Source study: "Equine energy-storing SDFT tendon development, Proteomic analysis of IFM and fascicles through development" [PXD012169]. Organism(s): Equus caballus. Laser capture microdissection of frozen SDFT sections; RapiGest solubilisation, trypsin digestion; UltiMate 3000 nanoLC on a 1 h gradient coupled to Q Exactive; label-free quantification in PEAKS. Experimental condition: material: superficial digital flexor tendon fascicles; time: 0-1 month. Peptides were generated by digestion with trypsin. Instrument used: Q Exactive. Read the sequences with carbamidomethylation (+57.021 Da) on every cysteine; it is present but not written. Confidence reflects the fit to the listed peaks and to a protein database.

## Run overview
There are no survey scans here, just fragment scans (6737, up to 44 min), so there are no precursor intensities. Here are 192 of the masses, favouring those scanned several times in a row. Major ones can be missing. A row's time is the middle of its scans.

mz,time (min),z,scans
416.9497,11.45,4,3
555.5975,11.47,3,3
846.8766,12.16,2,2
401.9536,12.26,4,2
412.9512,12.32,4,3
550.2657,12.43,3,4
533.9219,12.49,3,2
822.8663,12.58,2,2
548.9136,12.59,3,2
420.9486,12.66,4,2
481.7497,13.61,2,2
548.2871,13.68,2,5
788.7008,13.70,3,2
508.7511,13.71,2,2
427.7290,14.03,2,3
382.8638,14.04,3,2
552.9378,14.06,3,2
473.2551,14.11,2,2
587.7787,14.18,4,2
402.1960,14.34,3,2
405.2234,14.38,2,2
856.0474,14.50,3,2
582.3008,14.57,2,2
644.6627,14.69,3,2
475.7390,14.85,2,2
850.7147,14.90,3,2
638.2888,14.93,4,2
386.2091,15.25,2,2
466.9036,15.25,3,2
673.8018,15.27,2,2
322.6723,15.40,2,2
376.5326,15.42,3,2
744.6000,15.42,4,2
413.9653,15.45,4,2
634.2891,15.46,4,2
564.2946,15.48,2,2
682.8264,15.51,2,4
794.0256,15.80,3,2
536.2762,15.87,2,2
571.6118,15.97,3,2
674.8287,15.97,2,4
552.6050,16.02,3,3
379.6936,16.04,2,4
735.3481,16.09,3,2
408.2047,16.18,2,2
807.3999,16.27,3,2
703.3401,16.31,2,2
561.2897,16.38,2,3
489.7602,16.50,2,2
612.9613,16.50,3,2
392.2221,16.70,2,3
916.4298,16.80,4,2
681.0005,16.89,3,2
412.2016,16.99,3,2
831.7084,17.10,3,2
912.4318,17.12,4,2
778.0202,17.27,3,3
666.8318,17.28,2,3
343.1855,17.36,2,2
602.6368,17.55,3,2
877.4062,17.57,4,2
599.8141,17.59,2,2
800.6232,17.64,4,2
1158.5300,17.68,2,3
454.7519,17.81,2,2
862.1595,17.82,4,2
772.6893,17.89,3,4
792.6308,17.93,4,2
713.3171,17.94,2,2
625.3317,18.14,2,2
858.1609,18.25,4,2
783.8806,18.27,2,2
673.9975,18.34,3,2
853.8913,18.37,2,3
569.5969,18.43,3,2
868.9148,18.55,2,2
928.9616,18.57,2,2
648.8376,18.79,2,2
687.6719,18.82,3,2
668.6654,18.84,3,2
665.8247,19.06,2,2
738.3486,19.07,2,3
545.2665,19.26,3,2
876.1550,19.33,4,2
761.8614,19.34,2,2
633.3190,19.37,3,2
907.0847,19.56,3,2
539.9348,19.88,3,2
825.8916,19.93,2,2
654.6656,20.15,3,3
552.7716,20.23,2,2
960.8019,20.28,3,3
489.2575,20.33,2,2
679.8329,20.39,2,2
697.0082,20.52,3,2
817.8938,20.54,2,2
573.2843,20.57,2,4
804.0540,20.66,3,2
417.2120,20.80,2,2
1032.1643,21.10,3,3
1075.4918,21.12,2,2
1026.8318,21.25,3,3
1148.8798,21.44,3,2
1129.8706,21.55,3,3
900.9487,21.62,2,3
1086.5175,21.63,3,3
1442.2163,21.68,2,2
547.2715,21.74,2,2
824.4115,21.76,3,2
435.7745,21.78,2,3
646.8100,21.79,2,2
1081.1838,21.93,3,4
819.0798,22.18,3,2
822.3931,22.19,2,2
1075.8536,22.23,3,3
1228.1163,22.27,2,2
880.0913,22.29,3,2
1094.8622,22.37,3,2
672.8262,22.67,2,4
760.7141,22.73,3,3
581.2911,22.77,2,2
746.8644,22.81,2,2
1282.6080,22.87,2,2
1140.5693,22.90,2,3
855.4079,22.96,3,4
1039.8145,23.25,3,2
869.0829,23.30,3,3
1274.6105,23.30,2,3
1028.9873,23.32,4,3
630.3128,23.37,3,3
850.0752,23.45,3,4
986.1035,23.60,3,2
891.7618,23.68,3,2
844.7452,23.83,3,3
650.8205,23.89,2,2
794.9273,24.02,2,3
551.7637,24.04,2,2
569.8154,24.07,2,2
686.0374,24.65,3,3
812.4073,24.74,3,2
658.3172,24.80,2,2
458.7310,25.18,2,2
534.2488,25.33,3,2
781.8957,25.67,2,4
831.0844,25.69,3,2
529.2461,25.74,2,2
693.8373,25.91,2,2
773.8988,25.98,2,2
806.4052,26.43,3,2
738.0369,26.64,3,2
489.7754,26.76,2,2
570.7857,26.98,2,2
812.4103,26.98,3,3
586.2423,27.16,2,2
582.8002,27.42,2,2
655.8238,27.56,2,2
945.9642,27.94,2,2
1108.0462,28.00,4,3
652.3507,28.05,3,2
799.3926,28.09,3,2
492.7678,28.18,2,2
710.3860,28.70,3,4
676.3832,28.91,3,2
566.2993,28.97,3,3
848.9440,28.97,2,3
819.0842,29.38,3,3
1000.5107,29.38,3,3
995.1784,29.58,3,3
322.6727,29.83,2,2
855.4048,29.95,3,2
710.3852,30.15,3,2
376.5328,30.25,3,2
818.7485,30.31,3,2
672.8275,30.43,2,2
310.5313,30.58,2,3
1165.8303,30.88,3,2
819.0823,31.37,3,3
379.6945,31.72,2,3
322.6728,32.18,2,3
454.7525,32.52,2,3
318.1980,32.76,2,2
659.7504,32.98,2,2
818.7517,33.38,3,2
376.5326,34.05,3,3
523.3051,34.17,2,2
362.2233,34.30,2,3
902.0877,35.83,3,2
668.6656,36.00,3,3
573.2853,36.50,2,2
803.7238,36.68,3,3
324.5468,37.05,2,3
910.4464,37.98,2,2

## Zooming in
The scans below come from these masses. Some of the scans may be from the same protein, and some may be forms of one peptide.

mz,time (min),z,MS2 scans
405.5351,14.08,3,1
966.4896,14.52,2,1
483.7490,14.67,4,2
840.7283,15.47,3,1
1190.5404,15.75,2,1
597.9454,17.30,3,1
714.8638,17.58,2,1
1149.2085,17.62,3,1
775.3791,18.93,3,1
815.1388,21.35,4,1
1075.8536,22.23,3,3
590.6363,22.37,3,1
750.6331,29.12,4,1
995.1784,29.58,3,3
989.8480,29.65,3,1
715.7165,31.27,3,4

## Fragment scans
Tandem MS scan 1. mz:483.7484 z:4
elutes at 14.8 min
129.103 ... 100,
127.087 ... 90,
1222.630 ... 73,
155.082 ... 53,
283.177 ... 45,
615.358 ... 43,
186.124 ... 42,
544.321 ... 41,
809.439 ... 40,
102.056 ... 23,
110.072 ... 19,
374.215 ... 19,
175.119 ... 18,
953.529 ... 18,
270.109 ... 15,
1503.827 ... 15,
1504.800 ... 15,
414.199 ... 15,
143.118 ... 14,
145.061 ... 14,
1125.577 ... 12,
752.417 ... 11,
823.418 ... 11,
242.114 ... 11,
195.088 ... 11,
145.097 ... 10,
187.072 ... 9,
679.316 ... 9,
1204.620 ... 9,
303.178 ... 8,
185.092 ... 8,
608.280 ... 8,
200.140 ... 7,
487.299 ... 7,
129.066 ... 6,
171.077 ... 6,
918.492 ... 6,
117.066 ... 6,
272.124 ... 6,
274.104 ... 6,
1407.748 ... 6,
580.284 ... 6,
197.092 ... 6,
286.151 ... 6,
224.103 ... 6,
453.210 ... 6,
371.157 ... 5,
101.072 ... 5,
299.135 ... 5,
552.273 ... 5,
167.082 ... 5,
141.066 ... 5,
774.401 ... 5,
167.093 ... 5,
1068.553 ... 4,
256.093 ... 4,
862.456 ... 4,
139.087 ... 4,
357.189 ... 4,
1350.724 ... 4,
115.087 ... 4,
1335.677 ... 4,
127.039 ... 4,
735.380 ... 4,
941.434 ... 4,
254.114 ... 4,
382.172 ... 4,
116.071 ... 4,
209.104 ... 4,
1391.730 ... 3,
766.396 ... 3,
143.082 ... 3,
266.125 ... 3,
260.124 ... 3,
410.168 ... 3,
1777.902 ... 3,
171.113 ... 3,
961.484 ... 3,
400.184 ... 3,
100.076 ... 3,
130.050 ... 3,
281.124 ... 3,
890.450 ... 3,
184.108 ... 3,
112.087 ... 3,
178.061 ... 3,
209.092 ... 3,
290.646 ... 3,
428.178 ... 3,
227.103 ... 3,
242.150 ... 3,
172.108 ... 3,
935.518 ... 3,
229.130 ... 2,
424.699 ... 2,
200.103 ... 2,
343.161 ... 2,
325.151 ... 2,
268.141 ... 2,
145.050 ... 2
Candidate sequences: no reliable match

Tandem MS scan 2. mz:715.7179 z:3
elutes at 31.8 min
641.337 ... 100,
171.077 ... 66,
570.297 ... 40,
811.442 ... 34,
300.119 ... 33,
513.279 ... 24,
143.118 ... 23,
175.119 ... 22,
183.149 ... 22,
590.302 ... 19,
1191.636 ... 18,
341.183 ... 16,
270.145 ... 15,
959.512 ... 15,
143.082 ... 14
Candidate sequences:
1. GLP(ox)GVAGSLGEP(ox)GPLGIAGPP(ox)GAR, probability 0.35
Source protein: Collagen type I alpha 2 chain (COL1A2, F6RTI8), if the peptide is right
Ions assigned: 143.082 int. P(ox)G-CO, 143.118 a2, 171.077 int. P(ox)G, 175.119 y1, 270.145 int. P(ox)GV, 300.119 int. GEP(ox), 341.183 b4, 513.279 y5, 570.297 y6, 641.337 y7, 811.442 y9

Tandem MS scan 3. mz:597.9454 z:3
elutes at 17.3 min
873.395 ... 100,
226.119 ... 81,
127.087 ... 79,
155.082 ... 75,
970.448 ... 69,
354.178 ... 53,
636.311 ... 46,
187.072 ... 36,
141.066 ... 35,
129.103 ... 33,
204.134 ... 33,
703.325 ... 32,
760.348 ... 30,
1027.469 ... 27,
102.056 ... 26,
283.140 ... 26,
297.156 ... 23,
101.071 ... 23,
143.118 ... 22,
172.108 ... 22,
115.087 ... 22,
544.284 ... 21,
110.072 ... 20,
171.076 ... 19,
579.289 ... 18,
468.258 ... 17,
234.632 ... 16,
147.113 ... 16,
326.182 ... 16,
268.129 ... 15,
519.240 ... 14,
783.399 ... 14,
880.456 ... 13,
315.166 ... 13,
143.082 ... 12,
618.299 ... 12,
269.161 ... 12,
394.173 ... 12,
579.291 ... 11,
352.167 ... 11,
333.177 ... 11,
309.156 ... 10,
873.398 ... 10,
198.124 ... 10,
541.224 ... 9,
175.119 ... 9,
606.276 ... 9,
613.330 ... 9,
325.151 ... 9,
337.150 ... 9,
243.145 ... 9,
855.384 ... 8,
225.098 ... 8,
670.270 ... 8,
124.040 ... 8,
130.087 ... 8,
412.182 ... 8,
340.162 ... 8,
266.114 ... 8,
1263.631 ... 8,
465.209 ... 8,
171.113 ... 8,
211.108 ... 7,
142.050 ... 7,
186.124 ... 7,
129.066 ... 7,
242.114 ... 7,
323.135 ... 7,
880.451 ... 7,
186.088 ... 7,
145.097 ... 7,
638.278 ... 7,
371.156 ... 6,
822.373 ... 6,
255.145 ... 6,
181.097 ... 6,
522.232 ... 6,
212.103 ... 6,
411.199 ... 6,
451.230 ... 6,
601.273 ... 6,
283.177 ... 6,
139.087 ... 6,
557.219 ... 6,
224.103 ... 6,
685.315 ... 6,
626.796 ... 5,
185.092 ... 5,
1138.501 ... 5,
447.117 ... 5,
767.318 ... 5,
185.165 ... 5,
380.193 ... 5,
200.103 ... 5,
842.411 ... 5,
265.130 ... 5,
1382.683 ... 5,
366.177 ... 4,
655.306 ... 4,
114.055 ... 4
Candidate sequences:
1. GEPGAAGPQGPP(ox)GPSGEEGK, probability 0.90
Source protein: Collagen type I alpha 2 chain (COL1A2, F6RTI8)
Ions assigned: 101.071 Q immonium, 102.056 E immonium, 129.103 y1-H2O, 130.087 y1-NH3, 147.113 y1, 186.124 y2-H2O, 187.072 b2, 200.103 int. GAA, 204.134 y2, 224.103 int. GPS-H2O, 226.119 int. PGA, 242.114 int. GPS, 266.114 b3-H2O, 268.129 int. GPP(ox), 283.140 int. GPQ, 297.156 int. PGAA, 315.166 y3-H2O, 323.135 b4-H2O, 325.151 int. GPP(ox)G, 333.177 y3, 340.162 int. GPQG, 352.167 y7++, 354.178 int. AGPQ, 371.156 int. PSGE, 380.193 int. PQGP, 394.173 b5-H2O, 412.182 b5, 451.230 int. PGAAGP, 465.209 b6-H2O, 519.240 y5, 522.232 b7-H2O, 541.224 int. P(ox)GPSGE, 557.219 int. PSGEEG, 606.276 y6, 626.796 y13++, 655.306 y14++, 685.315 y7-H2O, 703.325 y7, 760.348 y8, 822.373 b10, 855.384 y9-H2O, 873.395 y9, 970.448 y10, 1027.469 y11, 1138.501 y12-NH3

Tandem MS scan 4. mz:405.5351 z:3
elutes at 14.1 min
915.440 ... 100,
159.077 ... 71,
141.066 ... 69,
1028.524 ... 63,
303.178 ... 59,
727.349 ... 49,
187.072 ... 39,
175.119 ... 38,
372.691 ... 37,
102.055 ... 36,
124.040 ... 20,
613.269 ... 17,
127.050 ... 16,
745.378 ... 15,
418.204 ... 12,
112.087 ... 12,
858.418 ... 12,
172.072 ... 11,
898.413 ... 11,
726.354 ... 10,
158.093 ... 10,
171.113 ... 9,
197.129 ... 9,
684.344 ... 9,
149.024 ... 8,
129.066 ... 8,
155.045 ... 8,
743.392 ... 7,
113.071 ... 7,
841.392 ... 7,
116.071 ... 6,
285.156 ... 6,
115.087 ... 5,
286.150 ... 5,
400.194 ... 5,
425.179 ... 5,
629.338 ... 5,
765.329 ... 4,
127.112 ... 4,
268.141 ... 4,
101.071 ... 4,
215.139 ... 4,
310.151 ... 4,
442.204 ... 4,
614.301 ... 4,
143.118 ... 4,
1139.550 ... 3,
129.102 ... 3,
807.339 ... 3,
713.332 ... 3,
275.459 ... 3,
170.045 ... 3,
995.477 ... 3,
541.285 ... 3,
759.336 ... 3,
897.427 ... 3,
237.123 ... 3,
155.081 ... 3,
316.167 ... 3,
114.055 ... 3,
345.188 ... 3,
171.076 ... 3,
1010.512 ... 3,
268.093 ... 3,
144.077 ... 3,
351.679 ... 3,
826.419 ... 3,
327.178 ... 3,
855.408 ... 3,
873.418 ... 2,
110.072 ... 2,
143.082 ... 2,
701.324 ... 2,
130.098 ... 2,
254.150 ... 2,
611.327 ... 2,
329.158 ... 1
Candidate sequences:
1. GEIGNP(ox)GRDGAR, probability 0.90
Source protein: Collagen type I alpha 2 chain (COL1A2, F6RTI8)
Ions assigned: 101.071 int. GA-CO, 102.055 E immonium, 112.087 R-NH3 immonium, 129.066 int. GA, 143.082 int. P(ox)G-CO, 143.118 int. IG-CO, 144.077 int. GN-CO, 158.093 y1-NH3, 159.077 a2, 171.076 int. P(ox)G, 171.113 int. IG, 172.072 int. GN, 175.119 y1, 187.072 b2, 285.156 int. IGN, 286.150 y3-NH3, 303.178 y3, 316.167 y6++, 327.178 int. P(ox)GR, 329.158 int. GRD, 372.691 y7++, 400.194 y4-H2O, 418.204 y4, 442.204 int. P(ox)GRD, 614.301 y6-NH3, 727.349 y7-NH3, 841.392 y8-NH3, 858.418 y8, 897.427 y9-H2O, 898.413 y9-NH3, 915.440 y9, 1010.512 y10-H2O, 1028.524 y10, 1139.550 y11-H2O

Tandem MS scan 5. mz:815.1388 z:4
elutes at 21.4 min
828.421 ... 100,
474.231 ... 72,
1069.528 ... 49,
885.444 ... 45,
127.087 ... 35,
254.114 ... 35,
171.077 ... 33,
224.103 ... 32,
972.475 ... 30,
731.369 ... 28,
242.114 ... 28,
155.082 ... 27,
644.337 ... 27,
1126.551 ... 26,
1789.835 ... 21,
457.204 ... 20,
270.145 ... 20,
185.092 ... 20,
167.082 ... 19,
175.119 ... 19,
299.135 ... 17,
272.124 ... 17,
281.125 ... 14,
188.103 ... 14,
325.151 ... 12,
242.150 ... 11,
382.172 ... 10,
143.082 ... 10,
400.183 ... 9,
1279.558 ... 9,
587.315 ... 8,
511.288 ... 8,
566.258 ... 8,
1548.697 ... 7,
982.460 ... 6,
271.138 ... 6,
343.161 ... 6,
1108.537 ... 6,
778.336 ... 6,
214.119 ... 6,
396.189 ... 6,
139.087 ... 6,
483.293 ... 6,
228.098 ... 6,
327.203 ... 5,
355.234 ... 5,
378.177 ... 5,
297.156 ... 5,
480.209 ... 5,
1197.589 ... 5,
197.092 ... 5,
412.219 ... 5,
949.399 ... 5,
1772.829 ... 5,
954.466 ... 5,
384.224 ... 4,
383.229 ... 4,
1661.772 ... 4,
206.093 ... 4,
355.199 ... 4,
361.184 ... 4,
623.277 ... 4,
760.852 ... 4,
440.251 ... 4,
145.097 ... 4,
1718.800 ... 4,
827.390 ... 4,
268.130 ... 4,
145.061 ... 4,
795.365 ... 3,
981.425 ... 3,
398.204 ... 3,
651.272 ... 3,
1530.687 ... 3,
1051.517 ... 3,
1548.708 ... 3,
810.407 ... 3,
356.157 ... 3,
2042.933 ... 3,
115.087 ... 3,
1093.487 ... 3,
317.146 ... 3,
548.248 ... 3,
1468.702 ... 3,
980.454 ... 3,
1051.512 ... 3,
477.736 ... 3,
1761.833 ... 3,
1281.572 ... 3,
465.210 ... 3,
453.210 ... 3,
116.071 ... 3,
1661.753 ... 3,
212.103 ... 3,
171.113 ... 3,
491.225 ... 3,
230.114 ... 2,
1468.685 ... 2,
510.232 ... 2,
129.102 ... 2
Candidate sequences:
1. GPSGPP(ox)GP(ox)DGNKGEP(ox)GVLGAP(ox)GTAGPSGPSGLP(ox)GER, probability 0.70
Source protein: Collagen type I alpha 2 chain (COL1A2, F6RTI8), if the peptide is right
Ions assigned: 127.087 a2, 143.082 int. P(ox)G-CO, 145.061 int. SG, 155.082 b2, 167.082 int. PS-H2O, 171.077 int. P(ox)G, 171.113 int. LG, 175.119 y1, 185.092 int. PS, 212.103 int. GTA-H2O, 214.119 a3, 224.103 b3-H2O, 230.114 int. GTA, 242.114 b3, 242.150 int. LGA, 254.114 int. P(ox)GT-H2O, 268.130 int. GPP(ox), 270.145 int. P(ox)GV, 271.138 a4, 272.124 int. P(ox)GT, 281.125 b4-H2O, 299.135 b4, 325.151 int. GPP(ox)G, 327.203 int. GVLG, 343.161 int. AP(ox)GT, 355.199 int. LGAP(ox), 361.184 y3, 378.177 b5-H2O, 383.229 int. P(ox)GVL, 396.189 b5, 400.183 int. P(ox)GTAG, 440.251 int. P(ox)GVLG, 457.204 y4-NH3, 474.231 y4, 477.736 y10-H2O++, 491.225 b6-H2O, 511.288 int. P(ox)GVLGA, 548.248 b7-H2O, 566.258 b7, 587.315 y5, 644.337 y6, 731.369 y7, 810.407 y8-H2O, 828.421 y8, 885.444 y9, 954.466 y10-H2O, 972.475 y10, 980.454 b22++, 1051.517 y11-H2O, 1069.528 y11, 1093.487 b12, 1108.537 y12-H2O, 1126.551 y12, 1197.589 y13, 1279.558 b14, 1468.685 b34-H2O++, 1468.702 y16, 1530.687 b17-H2O, 1548.697 b17, 1661.772 b18, 1718.800 b19, 1761.833 a20, 1789.835 b20, 2042.933 b23-H2O

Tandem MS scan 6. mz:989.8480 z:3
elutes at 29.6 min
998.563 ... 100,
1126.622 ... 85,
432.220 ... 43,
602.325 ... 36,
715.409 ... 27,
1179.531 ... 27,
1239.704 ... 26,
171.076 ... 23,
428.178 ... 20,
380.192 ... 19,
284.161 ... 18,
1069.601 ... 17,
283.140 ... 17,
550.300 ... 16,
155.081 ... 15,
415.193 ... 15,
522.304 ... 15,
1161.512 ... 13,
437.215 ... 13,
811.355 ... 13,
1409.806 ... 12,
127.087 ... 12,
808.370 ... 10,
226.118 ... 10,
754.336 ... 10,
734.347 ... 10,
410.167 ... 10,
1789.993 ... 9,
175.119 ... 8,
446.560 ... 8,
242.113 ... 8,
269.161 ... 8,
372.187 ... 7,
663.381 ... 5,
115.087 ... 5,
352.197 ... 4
Candidate sequences:
1. GPSGEPGTAGPP(ox)GTPGPQGLLGAP(ox)GILGLP(ox)GSR, probability 0.35
Source protein: Collagen type I alpha 2 chain (COL1A2, F6RTI8), if the peptide is right
Ions assigned: 127.087 a2, 155.081 b2, 171.076 int. P(ox)G, 175.119 y1, 226.118 int. PQ, 242.113 b3, 283.140 int. GPQ, 284.161 int. P(ox)GI, 380.192 int. PGPQ, 410.167 b5-H2O, 415.193 y4-NH3, 428.178 b5, 432.220 y4, 437.215 int. PGPQG, 550.300 int. PGPQGL, 602.325 y6, 715.409 y7, 754.336 b9, 811.355 b10, 998.563 y10, 1069.601 y11, 1126.622 y12, 1161.512 b14-H2O, 1179.531 b14, 1239.704 y13, 1409.806 y15

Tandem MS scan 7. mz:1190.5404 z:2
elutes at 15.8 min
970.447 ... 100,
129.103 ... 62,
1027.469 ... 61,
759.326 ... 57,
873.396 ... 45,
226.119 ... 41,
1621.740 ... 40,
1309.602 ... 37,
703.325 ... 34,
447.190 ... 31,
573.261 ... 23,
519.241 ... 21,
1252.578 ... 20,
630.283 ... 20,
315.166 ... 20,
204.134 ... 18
Candidate sequences:
1. GESGNKGEP(ox)GAAGPQGPP(ox)GPSGEEGK, probability 0.35
Source protein: Collagen type I alpha 2 chain (COL1A2, F6RTI8), if the peptide is right
Ions assigned: 129.103 y1-H2O, 204.134 y2, 226.119 int. PQ, 315.166 y3-H2O, 519.241 y5, 573.261 b6, 630.283 b7, 703.325 y7, 759.326 b8, 873.396 y9, 970.447 y10, 1027.469 y11, 1252.578 y13, 1309.602 y14, 1621.740 y18

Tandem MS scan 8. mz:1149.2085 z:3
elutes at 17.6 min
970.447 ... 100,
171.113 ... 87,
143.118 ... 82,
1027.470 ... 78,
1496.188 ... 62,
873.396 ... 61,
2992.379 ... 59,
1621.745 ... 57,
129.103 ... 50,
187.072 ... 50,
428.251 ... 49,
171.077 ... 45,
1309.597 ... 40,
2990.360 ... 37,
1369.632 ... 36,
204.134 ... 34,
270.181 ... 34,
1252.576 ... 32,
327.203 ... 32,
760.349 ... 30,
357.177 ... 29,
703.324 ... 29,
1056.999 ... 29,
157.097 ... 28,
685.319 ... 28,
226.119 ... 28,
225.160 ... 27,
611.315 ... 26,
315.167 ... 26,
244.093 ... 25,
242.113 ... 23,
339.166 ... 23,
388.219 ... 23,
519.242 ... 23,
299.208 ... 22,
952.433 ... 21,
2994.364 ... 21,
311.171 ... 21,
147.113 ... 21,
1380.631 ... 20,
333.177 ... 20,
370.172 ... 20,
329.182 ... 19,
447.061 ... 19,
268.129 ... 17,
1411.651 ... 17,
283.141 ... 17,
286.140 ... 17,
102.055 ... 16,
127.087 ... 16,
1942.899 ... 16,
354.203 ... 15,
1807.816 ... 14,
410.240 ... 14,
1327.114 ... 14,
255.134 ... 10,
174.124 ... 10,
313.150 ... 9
Candidate sequences: unidentified

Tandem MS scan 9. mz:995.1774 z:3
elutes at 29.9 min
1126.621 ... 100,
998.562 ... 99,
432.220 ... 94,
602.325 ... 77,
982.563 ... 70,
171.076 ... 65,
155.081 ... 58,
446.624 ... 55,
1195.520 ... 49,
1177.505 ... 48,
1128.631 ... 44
Candidate sequences:
1. GPSGEP(ox)GTAGPP(ox)GTPGPQGLLGAP(ox)GILGLP(ox)GSR, probability 0.25
Source protein: Collagen type I alpha 2 chain (COL1A2, F6RTI8), if the peptide is right
Ions assigned: 155.081 b2, 171.076 int. P(ox)G, 432.220 y4, 602.325 y6, 998.562 y10, 1126.621 y12, 1177.505 b14-H2O, 1195.520 b14

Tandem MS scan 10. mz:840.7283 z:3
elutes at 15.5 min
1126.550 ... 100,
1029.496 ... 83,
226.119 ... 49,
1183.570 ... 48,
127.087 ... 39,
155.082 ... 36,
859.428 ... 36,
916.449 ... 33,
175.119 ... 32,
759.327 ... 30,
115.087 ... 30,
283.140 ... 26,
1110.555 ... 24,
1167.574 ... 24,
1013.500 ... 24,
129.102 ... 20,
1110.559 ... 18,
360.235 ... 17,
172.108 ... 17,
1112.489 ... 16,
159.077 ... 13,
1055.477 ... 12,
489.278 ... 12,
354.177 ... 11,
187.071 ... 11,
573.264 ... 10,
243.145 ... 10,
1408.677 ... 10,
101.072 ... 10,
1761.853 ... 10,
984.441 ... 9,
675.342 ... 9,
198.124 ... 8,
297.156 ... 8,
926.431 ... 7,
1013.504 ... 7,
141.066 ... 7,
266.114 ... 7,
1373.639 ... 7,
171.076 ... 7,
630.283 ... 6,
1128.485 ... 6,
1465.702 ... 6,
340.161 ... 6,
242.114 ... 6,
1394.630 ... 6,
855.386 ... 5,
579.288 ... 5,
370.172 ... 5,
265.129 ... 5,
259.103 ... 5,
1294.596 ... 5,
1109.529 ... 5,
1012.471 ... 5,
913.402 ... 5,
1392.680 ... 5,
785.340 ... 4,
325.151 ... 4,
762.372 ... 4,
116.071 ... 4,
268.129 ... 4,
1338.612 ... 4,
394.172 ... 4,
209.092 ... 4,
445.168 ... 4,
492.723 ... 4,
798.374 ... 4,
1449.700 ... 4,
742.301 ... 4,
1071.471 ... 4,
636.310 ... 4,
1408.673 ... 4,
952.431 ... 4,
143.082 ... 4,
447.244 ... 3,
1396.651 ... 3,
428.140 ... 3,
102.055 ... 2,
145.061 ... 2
Candidate sequences:
1. GESGNKGEPGAAGPQGPP(ox)GPSGEEGKR, probability 0.75
Source protein: Collagen type I alpha 2 chain (COL1A2, F6RTI8), if the peptide is right
Ions assigned: 101.072 Q immonium, 102.055 E immonium, 115.087 int. AA-CO, 127.087 int. PG-CO, 143.082 int. AA, 145.061 int. SG, 155.082 int. PG, 159.077 a2, 171.076 int. P(ox)G, 172.108 y3-NH3++, 175.119 y1, 187.071 b2, 198.124 int. PQ-CO, 226.119 int. PQ, 242.114 int. GPS, 243.145 int. NK, 259.103 int. SGN, 268.129 int. GPP(ox), 283.140 int. GPQ, 297.156 int. PGAA, 325.151 int. GPP(ox)G, 340.161 int. GPQG, 354.177 int. AGPQ, 360.235 y3, 428.140 b5-NH3, 445.168 b5, 489.278 y4, 492.723 b11++, 573.264 b6, 630.283 b7, 675.342 y6, 742.301 b8-NH3, 759.327 b8, 762.372 y7, 859.428 y8, 913.402 b10, 916.449 y9, 984.441 b11, 1012.471 y10-NH3, 1029.496 y10, 1055.477 b12, 1109.529 y11-NH3, 1112.489 b13, 1126.550 y11, 1183.570 y12, 1294.596 y13-NH3, 1394.630 b16, 1408.677 y14, 1465.702 y15, 1761.853 y19

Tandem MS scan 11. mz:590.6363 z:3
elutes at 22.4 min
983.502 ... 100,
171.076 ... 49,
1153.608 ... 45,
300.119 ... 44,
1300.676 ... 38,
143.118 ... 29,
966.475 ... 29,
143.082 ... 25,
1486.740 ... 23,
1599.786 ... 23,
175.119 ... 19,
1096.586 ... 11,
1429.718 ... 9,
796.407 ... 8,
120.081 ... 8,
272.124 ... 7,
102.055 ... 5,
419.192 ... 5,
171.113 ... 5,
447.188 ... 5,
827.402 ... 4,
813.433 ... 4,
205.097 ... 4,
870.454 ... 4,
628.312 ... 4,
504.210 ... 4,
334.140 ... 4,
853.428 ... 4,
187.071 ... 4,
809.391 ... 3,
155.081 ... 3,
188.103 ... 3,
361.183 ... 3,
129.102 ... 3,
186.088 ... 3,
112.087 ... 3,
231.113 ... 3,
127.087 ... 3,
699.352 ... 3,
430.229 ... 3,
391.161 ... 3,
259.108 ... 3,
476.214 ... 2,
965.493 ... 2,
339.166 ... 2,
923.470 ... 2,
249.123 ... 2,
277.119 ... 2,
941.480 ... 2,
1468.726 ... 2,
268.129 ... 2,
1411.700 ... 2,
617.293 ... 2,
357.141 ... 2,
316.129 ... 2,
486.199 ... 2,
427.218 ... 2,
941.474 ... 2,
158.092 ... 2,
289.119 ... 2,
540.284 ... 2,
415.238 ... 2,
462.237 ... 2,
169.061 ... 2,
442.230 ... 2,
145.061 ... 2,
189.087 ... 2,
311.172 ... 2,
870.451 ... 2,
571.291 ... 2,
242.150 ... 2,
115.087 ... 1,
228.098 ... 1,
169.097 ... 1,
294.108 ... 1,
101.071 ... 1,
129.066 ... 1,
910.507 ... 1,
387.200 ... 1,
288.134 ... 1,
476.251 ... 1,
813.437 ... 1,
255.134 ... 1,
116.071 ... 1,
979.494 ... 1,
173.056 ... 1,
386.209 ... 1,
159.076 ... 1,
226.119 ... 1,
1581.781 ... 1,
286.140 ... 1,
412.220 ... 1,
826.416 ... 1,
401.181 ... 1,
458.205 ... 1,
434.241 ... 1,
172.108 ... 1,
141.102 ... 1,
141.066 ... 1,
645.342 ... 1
Candidate sequences:
1. GLP(ox)GEFGLP(ox)GPAGARGER, probability 0.90
Source protein: Collagen type I alpha 2 chain (COL1A2, F6RTI8)
Ions assigned: 101.071 int. AG-CO, 102.055 E immonium, 112.087 R-NH3 immonium, 120.081 F immonium, 127.087 int. GP-CO, 129.066 int. AG, 141.102 int. PA-CO, 143.082 int. P(ox)G-CO, 143.118 a2, 155.081 int. GP, 158.092 y1-NH3, 159.076 int. GE-CO, 169.061 int. GE-H2O, 169.097 int. PA, 171.076 int. P(ox)G, 171.113 b2, 175.119 y1, 187.071 int. GE, 205.097 int. FG, 226.119 int. GPA, 249.123 int. EF-CO, 259.108 int. EF-H2O, 268.129 int. P(ox)GP, 277.119 int. EF, 300.119 int. P(ox)GE, 316.129 int. GEF-H2O, 334.140 int. GEF, 339.166 int. P(ox)GPA, 361.183 y3, 391.161 int. GEFG, 427.218 y9-NH3++, 447.188 int. P(ox)GEF, 504.210 int. P(ox)GEFG, 540.284 y11-NH3++, 571.291 y5-NH3, 617.293 b6, 628.312 y6-NH3, 645.342 y6, 699.352 y7-NH3, 796.407 y8-NH3, 813.433 y8, 853.428 y9-NH3, 870.454 y9, 965.493 y10-H2O, 966.475 y10-NH3, 983.502 y10, 1096.586 y11, 1153.608 y12, 1300.676 y13, 1411.700 y14-H2O, 1429.718 y14, 1468.726 y15-H2O, 1486.740 y15, 1581.781 y16-H2O, 1599.786 y16

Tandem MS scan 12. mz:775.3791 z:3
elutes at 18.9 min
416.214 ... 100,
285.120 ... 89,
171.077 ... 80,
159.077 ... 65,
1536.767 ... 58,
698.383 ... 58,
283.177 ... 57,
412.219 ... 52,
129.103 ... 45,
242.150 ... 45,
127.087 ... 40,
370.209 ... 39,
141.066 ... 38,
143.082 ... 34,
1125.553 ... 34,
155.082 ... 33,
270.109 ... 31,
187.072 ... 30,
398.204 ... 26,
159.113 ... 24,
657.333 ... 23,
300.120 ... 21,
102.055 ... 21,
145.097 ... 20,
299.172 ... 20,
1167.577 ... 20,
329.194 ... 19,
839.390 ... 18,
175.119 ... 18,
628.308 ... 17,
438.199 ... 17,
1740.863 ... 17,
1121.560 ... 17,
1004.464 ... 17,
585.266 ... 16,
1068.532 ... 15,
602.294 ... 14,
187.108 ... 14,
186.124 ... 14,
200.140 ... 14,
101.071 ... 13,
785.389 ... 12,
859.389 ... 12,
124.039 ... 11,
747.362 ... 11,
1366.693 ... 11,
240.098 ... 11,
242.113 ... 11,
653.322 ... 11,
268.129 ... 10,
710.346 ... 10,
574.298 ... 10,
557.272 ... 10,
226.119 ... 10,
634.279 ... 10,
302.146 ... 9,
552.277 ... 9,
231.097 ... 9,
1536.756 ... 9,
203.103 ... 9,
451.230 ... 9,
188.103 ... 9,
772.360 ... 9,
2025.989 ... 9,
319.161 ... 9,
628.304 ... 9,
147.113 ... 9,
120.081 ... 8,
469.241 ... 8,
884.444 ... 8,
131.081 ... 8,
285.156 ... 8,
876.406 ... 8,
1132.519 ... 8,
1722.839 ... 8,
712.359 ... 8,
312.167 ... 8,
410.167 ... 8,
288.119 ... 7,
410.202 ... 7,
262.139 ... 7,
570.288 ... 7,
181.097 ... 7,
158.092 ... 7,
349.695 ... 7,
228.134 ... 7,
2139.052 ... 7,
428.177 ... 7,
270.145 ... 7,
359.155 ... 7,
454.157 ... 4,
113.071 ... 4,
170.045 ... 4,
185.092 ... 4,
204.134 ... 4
Candidate sequences:
1. GEP(ox)GNIGFP(ox)GP(ox)KGPSGEPGKPGDK, probability 0.75
Source protein: Collagen type I alpha 2 chain (COL1A2, F6RTI8), if the peptide is right
Ions assigned: 102.055 E immonium, 120.081 F immonium, 129.103 y1-H2O, 147.113 y1, 159.077 a2, 187.072 b2, 242.113 int. GPS, 262.139 y2, 270.109 int. PGD, 283.177 int. KGP, 285.120 int. P(ox)GN, 285.156 int. GNI, 299.172 int. GP(ox)K, 300.120 b3, 319.161 y3, 349.695 y7++, 370.209 int. KGPS, 398.204 y4-H2O, 412.219 int. P(ox)GP(ox)K, 416.214 y4, 454.157 b5-NH3, 469.241 int. P(ox)GP(ox)KG, 552.277 int. PGKPGD, 602.294 int. P(ox)GNIGF, 698.383 y7, 712.359 y15++, 884.444 y9, 1068.532 y11, 1125.553 y12, 1366.693 y14, 1536.767 y16, 1722.839 y18-H2O, 1740.863 y18

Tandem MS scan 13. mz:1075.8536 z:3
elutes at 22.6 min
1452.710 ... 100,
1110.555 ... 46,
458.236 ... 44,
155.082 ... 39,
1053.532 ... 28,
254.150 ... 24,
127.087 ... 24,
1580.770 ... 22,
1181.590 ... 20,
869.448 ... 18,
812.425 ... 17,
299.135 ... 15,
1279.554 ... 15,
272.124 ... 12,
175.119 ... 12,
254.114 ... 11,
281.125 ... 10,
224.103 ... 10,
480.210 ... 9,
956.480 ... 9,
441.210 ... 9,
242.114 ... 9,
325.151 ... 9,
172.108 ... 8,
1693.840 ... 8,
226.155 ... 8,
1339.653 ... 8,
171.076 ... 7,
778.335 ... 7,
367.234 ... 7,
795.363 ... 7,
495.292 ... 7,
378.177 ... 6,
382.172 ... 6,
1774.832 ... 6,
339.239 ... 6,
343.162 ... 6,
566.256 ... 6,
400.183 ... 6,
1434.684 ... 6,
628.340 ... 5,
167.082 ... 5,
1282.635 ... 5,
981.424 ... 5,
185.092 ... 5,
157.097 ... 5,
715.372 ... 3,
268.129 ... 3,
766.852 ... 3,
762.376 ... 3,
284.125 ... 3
Candidate sequences:
1. GPSGPP(ox)GP(ox)DGNKGEPGVLGAP(ox)GTAGPSGPSGLPGER, probability 0.35
2. GPSGPP(ox)GPDGNKGEP(ox)GVLGAP(ox)GTAGPSGPSGLPGER, probability 0.35
Source protein: Collagen type I alpha 2 chain (COL1A2, F6RTI8), if the peptide is right
Ions assigned, assuming the first: 127.087 a2, 155.082 b2, 157.097 int. GV, 167.082 int. PS-H2O, 171.076 int. P(ox)G, 175.119 y1, 185.092 int. PS, 224.103 b3-H2O, 242.114 b3, 254.114 int. P(ox)GT-H2O, 254.150 int. PGV, 268.129 int. GPP(ox), 272.124 int. P(ox)GT, 281.125 b4-H2O, 284.125 int. P(ox)GP(ox), 299.135 b4, 325.151 int. GPP(ox)G, 343.162 int. AP(ox)GT, 367.234 int. PGVL, 378.177 b5-H2O, 400.183 int. P(ox)GTAG, 441.210 y4-NH3, 458.236 y4, 495.292 int. PGVLGA, 566.256 b7, 628.340 y6, 715.372 y7, 762.376 y17++, 766.852 b17++, 812.425 y8, 869.448 y9, 956.480 y10, 1053.532 y11, 1110.555 y12, 1181.590 y13, 1279.554 b14, 1282.635 y14, 1339.653 y15, 1434.684 y16-H2O, 1452.710 y16, 1580.770 y18, 1693.840 y19

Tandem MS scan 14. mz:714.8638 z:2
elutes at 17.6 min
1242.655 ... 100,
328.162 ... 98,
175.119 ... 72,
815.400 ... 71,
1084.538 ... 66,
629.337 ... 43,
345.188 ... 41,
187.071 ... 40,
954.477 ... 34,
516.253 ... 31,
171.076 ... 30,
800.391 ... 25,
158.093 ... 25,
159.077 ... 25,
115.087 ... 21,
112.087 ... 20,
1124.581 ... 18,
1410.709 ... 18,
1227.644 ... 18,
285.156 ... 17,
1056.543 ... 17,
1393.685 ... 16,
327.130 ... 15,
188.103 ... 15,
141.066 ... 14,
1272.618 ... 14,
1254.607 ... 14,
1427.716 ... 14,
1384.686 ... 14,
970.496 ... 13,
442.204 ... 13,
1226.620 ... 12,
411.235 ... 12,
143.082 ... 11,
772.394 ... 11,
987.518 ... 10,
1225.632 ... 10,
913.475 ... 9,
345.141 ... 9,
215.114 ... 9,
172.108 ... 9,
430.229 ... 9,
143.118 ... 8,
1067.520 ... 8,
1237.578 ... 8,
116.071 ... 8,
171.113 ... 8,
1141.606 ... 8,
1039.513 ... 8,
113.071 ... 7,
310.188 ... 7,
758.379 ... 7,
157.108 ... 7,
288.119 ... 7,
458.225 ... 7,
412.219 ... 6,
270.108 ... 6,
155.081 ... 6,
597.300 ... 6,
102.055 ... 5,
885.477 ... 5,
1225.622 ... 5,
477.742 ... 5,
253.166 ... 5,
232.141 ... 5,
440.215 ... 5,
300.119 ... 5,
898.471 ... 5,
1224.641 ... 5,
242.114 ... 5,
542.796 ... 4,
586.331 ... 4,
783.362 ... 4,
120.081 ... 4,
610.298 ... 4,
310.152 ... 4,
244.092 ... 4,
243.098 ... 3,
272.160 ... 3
Candidate sequences:
1. GETGLRGEIGNP(ox)GR, probability 0.90
Source protein: Collagen type I alpha 2 chain (COL1A2, F6RTI8)
Ions assigned: 102.055 E immonium, 112.087 R-NH3 immonium, 143.082 int. P(ox)G-CO, 143.118 int. GL-CO, 157.108 y1-H2O, 158.093 y1-NH3, 159.077 a2, 171.076 int. P(ox)G, 171.113 int. GL, 175.119 y1, 187.071 b2, 215.114 y2-NH3, 232.141 y2, 270.108 b3-H2O, 272.160 int. TGL, 285.156 int. IGN, 288.119 b3, 327.130 b4-H2O, 328.162 y3-NH3, 345.141 b4, 345.188 y3, 430.229 a5, 440.215 b5-H2O, 442.204 y4-NH3, 458.225 b5, 477.742 y9-NH3++, 516.253 y5, 542.796 y10++, 597.300 b6-NH3, 629.337 y6, 758.379 y7, 772.394 a8, 783.362 b8-NH3, 800.391 b8, 815.400 y8, 885.477 a9, 913.475 b9, 954.477 y9-NH3, 970.496 b10, 1056.543 a11, 1067.520 b11-NH3, 1084.538 b11, 1124.581 y11-NH3, 1141.606 y11, 1224.641 y12-H2O, 1225.632 y12-NH3, 1226.620 a13, 1237.578 b13-NH3, 1242.655 y12, 1254.607 b13

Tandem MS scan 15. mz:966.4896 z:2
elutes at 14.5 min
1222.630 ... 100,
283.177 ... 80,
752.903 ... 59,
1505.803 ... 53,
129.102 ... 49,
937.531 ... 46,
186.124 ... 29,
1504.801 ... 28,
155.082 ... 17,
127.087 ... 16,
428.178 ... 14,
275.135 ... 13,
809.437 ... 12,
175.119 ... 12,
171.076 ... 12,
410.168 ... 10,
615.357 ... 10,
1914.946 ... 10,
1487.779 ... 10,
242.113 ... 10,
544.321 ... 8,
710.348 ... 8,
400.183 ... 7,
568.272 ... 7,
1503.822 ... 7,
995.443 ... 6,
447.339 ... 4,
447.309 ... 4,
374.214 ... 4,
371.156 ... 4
Candidate sequences:
1. GPSGEPGKP(ox)GDKGHAGLAGAR, probability 0.70
Source protein: Collagen type I alpha 2 chain (COL1A2, F6RTI8), if the peptide is right
Ions assigned: 127.087 a2, 155.082 b2, 171.076 int. P(ox)G, 175.119 y1, 186.124 int. GK, 242.113 b3, 283.177 int. PGK, 371.156 int. PSGE, 374.214 y4, 400.183 a5, 410.168 b5-H2O, 428.178 b5, 544.321 y6, 568.272 int. PGKP(ox)GD, 615.357 y7, 710.348 b8, 752.903 y16++, 809.437 y9, 937.531 y10, 995.443 b11, 1222.630 y13, 1487.779 y16-NH3, 1504.801 y16

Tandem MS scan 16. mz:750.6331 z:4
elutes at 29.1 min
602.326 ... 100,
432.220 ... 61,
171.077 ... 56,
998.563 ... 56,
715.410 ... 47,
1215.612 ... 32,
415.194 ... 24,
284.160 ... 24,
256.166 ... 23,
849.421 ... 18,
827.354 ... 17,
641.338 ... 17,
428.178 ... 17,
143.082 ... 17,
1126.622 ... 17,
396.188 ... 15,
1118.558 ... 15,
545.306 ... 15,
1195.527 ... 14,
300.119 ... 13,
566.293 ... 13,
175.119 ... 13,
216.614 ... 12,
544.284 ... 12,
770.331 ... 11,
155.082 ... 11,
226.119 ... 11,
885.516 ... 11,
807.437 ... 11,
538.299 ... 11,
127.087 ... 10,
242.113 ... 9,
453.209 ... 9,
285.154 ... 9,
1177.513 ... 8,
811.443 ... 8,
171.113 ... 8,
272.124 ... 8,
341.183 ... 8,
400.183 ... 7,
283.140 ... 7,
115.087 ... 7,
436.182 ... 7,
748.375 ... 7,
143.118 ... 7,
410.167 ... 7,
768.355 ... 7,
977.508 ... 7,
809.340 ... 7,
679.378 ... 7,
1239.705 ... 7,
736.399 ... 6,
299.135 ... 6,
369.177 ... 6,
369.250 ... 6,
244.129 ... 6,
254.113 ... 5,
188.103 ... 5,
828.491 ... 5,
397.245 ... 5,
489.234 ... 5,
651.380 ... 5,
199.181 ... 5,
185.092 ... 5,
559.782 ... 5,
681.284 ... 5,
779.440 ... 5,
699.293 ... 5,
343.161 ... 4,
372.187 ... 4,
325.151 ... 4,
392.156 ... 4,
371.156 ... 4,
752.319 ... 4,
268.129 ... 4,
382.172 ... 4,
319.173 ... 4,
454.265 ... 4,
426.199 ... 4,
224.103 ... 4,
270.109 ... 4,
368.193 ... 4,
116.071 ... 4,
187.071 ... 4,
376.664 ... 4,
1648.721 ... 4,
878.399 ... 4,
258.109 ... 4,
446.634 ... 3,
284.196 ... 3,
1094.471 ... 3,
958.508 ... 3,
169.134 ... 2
Candidate sequences:
1. GPSGEP(ox)GTAGPP(ox)GTP(ox)GPQGLLGAP(ox)GILGLP(ox)GSR, probability 0.65
Source protein: Collagen type I alpha 2 chain (COL1A2, F6RTI8), if the peptide is right
Ions assigned: 127.087 a2, 143.082 int. P(ox)G-CO, 143.118 int. GL-CO, 155.082 b2, 171.077 int. P(ox)G, 171.113 int. GL, 175.119 y1, 185.092 int. PS, 187.071 int. GE, 216.614 y4++, 224.103 b3-H2O, 226.119 int. PQ, 242.113 b3, 254.113 int. P(ox)GT-H2O, 258.109 int. P(ox)GS, 268.129 int. GPP(ox), 272.124 int. P(ox)GT, 283.140 int. GPQ, 284.160 int. P(ox)GI, 284.196 int. GLL, 299.135 b4, 300.119 int. GEP(ox), 319.173 y3, 325.151 int. GPP(ox)G, 341.183 int. GLP(ox)G, 343.161 int. P(ox)GTA, 369.177 int. PP(ox)GT, 371.156 int. PSGE, 396.188 int. P(ox)GPQ, 397.245 int. P(ox)GIL, 400.183 a5, 410.167 b5-H2O, 415.194 y4-NH3, 428.178 b5, 432.220 y4, 453.209 int. P(ox)GPQG, 454.265 int. P(ox)GILG, 545.306 y5, 566.293 int. P(ox)GPQGL, 602.326 y6, 681.284 b8-H2O, 699.293 b8, 715.410 y7, 752.319 b9-H2O, 770.331 b9, 809.340 b10-H2O, 827.354 b10, 828.491 y8, 885.516 y9, 998.563 y10, 1094.471 b13, 1126.622 y12, 1177.513 b14-H2O, 1195.527 b14, 1239.705 y13

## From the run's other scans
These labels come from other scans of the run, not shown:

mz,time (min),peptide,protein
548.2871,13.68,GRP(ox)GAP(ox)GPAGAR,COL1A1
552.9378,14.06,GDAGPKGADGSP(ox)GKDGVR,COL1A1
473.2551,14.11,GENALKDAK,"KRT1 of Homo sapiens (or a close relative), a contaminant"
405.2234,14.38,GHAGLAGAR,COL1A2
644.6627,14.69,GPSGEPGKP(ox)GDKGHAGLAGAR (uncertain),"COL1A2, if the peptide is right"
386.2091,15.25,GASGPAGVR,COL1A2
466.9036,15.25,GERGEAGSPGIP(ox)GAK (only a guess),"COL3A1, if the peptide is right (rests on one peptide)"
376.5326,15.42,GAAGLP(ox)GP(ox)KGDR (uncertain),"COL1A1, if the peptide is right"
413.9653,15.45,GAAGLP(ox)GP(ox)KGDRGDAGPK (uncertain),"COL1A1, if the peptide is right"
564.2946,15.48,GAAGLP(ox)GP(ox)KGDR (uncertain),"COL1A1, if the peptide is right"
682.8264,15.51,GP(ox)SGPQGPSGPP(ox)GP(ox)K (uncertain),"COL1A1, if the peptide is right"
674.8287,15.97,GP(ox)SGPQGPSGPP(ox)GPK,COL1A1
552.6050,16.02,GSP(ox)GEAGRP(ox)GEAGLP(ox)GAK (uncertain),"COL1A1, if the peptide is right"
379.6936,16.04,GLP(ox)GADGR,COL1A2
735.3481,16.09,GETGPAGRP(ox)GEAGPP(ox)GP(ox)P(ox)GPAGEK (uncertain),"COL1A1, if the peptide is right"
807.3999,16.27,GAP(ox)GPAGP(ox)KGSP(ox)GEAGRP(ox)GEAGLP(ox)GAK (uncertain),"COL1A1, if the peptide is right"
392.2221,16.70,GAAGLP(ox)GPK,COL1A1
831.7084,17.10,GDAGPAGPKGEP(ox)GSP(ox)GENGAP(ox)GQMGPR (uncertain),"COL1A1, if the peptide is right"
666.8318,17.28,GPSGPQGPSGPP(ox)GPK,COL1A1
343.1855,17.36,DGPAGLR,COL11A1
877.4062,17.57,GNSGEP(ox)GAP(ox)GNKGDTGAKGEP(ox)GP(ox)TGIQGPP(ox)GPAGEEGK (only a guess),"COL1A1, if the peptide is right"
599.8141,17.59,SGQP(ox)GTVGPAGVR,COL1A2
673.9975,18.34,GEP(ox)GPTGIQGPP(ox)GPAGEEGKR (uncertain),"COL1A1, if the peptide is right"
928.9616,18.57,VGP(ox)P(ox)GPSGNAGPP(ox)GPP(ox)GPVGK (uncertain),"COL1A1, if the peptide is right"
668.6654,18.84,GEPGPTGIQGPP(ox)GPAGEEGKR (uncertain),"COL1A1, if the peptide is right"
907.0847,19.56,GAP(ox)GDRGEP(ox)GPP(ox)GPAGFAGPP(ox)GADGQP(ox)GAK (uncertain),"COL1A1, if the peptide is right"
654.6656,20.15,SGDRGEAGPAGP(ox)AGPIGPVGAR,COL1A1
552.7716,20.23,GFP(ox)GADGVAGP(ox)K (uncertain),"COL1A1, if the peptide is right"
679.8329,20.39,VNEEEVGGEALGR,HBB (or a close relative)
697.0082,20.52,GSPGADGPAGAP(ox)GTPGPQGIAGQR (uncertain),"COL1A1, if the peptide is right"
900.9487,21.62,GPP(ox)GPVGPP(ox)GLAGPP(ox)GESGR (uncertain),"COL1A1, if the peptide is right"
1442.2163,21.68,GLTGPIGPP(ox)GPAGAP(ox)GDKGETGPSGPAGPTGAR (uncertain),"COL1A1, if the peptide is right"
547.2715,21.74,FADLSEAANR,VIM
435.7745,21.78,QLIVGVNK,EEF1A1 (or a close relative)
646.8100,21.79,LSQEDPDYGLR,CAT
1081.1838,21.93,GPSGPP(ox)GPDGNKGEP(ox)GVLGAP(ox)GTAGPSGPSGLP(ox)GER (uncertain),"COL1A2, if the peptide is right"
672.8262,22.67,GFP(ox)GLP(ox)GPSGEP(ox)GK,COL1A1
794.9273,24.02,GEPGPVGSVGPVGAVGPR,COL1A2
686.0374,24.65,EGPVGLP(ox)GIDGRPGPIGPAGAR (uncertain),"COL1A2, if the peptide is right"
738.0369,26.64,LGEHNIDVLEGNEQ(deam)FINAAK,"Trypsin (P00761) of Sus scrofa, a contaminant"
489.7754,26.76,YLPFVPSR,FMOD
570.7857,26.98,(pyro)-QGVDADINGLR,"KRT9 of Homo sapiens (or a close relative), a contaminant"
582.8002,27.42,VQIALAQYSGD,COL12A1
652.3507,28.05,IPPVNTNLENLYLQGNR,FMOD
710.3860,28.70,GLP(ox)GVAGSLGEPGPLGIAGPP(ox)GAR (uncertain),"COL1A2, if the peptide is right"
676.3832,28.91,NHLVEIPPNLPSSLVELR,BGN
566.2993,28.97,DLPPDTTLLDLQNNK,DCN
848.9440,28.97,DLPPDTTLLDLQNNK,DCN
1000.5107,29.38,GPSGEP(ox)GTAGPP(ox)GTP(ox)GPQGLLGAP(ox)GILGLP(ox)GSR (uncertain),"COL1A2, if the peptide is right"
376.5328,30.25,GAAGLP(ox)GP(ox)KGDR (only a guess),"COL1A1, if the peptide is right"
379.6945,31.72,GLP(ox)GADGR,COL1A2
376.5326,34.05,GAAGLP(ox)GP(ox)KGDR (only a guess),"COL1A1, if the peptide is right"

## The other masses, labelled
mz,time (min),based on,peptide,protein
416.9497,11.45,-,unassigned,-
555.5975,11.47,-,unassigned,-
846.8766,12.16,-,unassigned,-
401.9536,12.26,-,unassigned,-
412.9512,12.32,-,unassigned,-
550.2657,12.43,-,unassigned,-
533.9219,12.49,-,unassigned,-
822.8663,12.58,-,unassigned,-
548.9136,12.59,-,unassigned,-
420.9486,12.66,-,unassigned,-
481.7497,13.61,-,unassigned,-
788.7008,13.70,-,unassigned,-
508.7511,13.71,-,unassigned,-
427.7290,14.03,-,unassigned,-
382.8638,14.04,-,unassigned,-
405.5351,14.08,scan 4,GEIGNP(ox)GRDGAR,COL1A2
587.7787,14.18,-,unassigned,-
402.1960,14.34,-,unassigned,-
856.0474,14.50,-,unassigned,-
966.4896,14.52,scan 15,GPSGEPGKP(ox)GDKGHAGLAGAR (uncertain),"COL1A2, if the peptide is right"
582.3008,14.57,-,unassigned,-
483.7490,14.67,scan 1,unassigned,-
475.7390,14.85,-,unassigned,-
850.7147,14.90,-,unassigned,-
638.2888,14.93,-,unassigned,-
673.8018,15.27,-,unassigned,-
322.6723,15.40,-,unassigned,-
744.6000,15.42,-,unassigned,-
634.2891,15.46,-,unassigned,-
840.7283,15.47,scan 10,GESGNKGEPGAAGPQGPP(ox)GPSGEEGKR (uncertain),"COL1A2, if the peptide is right"
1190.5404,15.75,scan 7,GESGNKGEP(ox)GAAGPQGPP(ox)GPSGEEGK (only a guess),"COL1A2, if the peptide is right"
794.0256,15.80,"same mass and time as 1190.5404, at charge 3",GESGNKGEP(ox)GAAGPQGPP(ox)GPSGEEGK (only a guess),"COL1A2, if the peptide is right"
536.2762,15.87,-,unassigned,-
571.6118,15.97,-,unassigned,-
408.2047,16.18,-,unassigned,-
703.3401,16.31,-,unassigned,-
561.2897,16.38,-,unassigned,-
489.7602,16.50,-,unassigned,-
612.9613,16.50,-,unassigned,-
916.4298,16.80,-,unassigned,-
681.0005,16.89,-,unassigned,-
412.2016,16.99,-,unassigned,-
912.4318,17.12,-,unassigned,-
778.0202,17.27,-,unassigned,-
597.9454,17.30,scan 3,GEPGAAGPQGPP(ox)GPSGEEGK,COL1A2
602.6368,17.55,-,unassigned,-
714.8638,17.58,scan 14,GETGLRGEIGNP(ox)GR,COL1A2
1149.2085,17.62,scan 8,unassigned,-
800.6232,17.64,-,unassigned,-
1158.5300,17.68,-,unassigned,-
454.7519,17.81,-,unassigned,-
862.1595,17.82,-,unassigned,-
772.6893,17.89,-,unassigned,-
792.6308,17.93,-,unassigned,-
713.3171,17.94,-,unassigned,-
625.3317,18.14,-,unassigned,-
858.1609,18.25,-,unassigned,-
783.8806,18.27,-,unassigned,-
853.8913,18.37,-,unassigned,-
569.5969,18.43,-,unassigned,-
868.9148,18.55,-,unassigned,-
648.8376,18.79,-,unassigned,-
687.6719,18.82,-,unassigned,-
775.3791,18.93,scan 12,GEP(ox)GNIGFP(ox)GP(ox)KGPSGEPGKPGDK (uncertain),"COL1A2, if the peptide is right"
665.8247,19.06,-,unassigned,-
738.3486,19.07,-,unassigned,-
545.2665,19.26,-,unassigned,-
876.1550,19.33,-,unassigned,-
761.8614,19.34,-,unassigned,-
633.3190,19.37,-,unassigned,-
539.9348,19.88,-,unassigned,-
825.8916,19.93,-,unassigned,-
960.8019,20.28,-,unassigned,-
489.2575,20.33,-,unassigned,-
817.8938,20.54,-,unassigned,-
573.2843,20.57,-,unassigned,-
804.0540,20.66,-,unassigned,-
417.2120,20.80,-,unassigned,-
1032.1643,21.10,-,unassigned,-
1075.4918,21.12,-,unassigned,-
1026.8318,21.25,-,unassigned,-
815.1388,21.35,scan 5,GPSGPP(ox)GP(ox)DGNKGEP(ox)GVLGAP(ox)GTAGPSGPSGLP(ox)GER (uncertain),"COL1A2, if the peptide is right"
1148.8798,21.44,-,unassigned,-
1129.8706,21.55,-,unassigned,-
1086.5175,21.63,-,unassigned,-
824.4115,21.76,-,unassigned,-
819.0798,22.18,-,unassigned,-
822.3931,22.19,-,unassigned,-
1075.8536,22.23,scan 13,GPSGPP(ox)GP(ox)DGNKGEPGVLGAP(ox)GTAGPSGPSGLPGER (only a guess),"COL1A2, if the peptide is right"
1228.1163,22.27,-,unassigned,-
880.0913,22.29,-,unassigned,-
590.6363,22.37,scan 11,GLP(ox)GEFGLP(ox)GPAGARGER,COL1A2
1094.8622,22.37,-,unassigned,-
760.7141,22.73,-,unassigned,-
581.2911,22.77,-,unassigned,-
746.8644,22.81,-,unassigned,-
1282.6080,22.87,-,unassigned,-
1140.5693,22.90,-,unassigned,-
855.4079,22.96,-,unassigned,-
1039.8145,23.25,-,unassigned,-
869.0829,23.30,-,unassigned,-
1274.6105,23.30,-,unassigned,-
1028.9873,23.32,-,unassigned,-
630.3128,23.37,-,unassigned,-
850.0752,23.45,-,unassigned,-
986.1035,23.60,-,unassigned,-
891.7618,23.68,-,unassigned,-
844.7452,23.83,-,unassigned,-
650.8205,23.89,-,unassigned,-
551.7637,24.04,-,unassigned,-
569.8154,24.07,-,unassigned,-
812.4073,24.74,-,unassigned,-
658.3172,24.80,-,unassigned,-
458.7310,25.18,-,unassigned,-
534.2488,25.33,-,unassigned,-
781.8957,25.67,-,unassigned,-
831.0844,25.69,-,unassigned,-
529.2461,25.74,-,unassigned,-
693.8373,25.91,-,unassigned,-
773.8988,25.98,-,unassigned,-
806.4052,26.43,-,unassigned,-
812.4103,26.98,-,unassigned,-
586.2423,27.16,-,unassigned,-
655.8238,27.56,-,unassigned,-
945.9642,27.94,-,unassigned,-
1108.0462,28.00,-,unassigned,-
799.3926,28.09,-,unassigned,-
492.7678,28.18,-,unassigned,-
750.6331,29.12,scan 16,GPSGEP(ox)GTAGPP(ox)GTP(ox)GPQGLLGAP(ox)GILGLP(ox)GSR (uncertain),"COL1A2, if the peptide is right"
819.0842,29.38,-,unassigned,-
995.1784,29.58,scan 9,GPSGEP(ox)GTAGPP(ox)GTPGPQGLLGAP(ox)GILGLP(ox)GSR (only a guess),"COL1A2, if the peptide is right"
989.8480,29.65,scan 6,GPSGEPGTAGPP(ox)GTPGPQGLLGAP(ox)GILGLP(ox)GSR (only a guess),"COL1A2, if the peptide is right"
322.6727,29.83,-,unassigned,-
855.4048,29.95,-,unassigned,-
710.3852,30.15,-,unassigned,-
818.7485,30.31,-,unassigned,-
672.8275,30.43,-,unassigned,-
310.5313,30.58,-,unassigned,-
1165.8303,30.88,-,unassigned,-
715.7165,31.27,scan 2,GLP(ox)GVAGSLGEP(ox)GPLGIAGPP(ox)GAR (only a guess),"COL1A2, if the peptide is right"
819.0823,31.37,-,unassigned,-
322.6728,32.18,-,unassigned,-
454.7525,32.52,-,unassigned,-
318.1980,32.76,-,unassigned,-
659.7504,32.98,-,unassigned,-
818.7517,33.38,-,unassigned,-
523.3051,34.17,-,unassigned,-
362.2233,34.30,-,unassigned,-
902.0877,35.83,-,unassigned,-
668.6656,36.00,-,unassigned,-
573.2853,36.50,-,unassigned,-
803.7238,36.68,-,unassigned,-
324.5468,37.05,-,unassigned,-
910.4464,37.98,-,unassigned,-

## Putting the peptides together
- Scans 3, 4, 11 and 14: 4 peptides of Collagen type I alpha 2 chain (COL1A2, F6RTI8). These scans cover residues 359-378, 572-589 and 656-673 of its 1364 residues. Scans 2, 5, 6, 7, 9, 10, 12, 13, 15 and 16 may belong here too.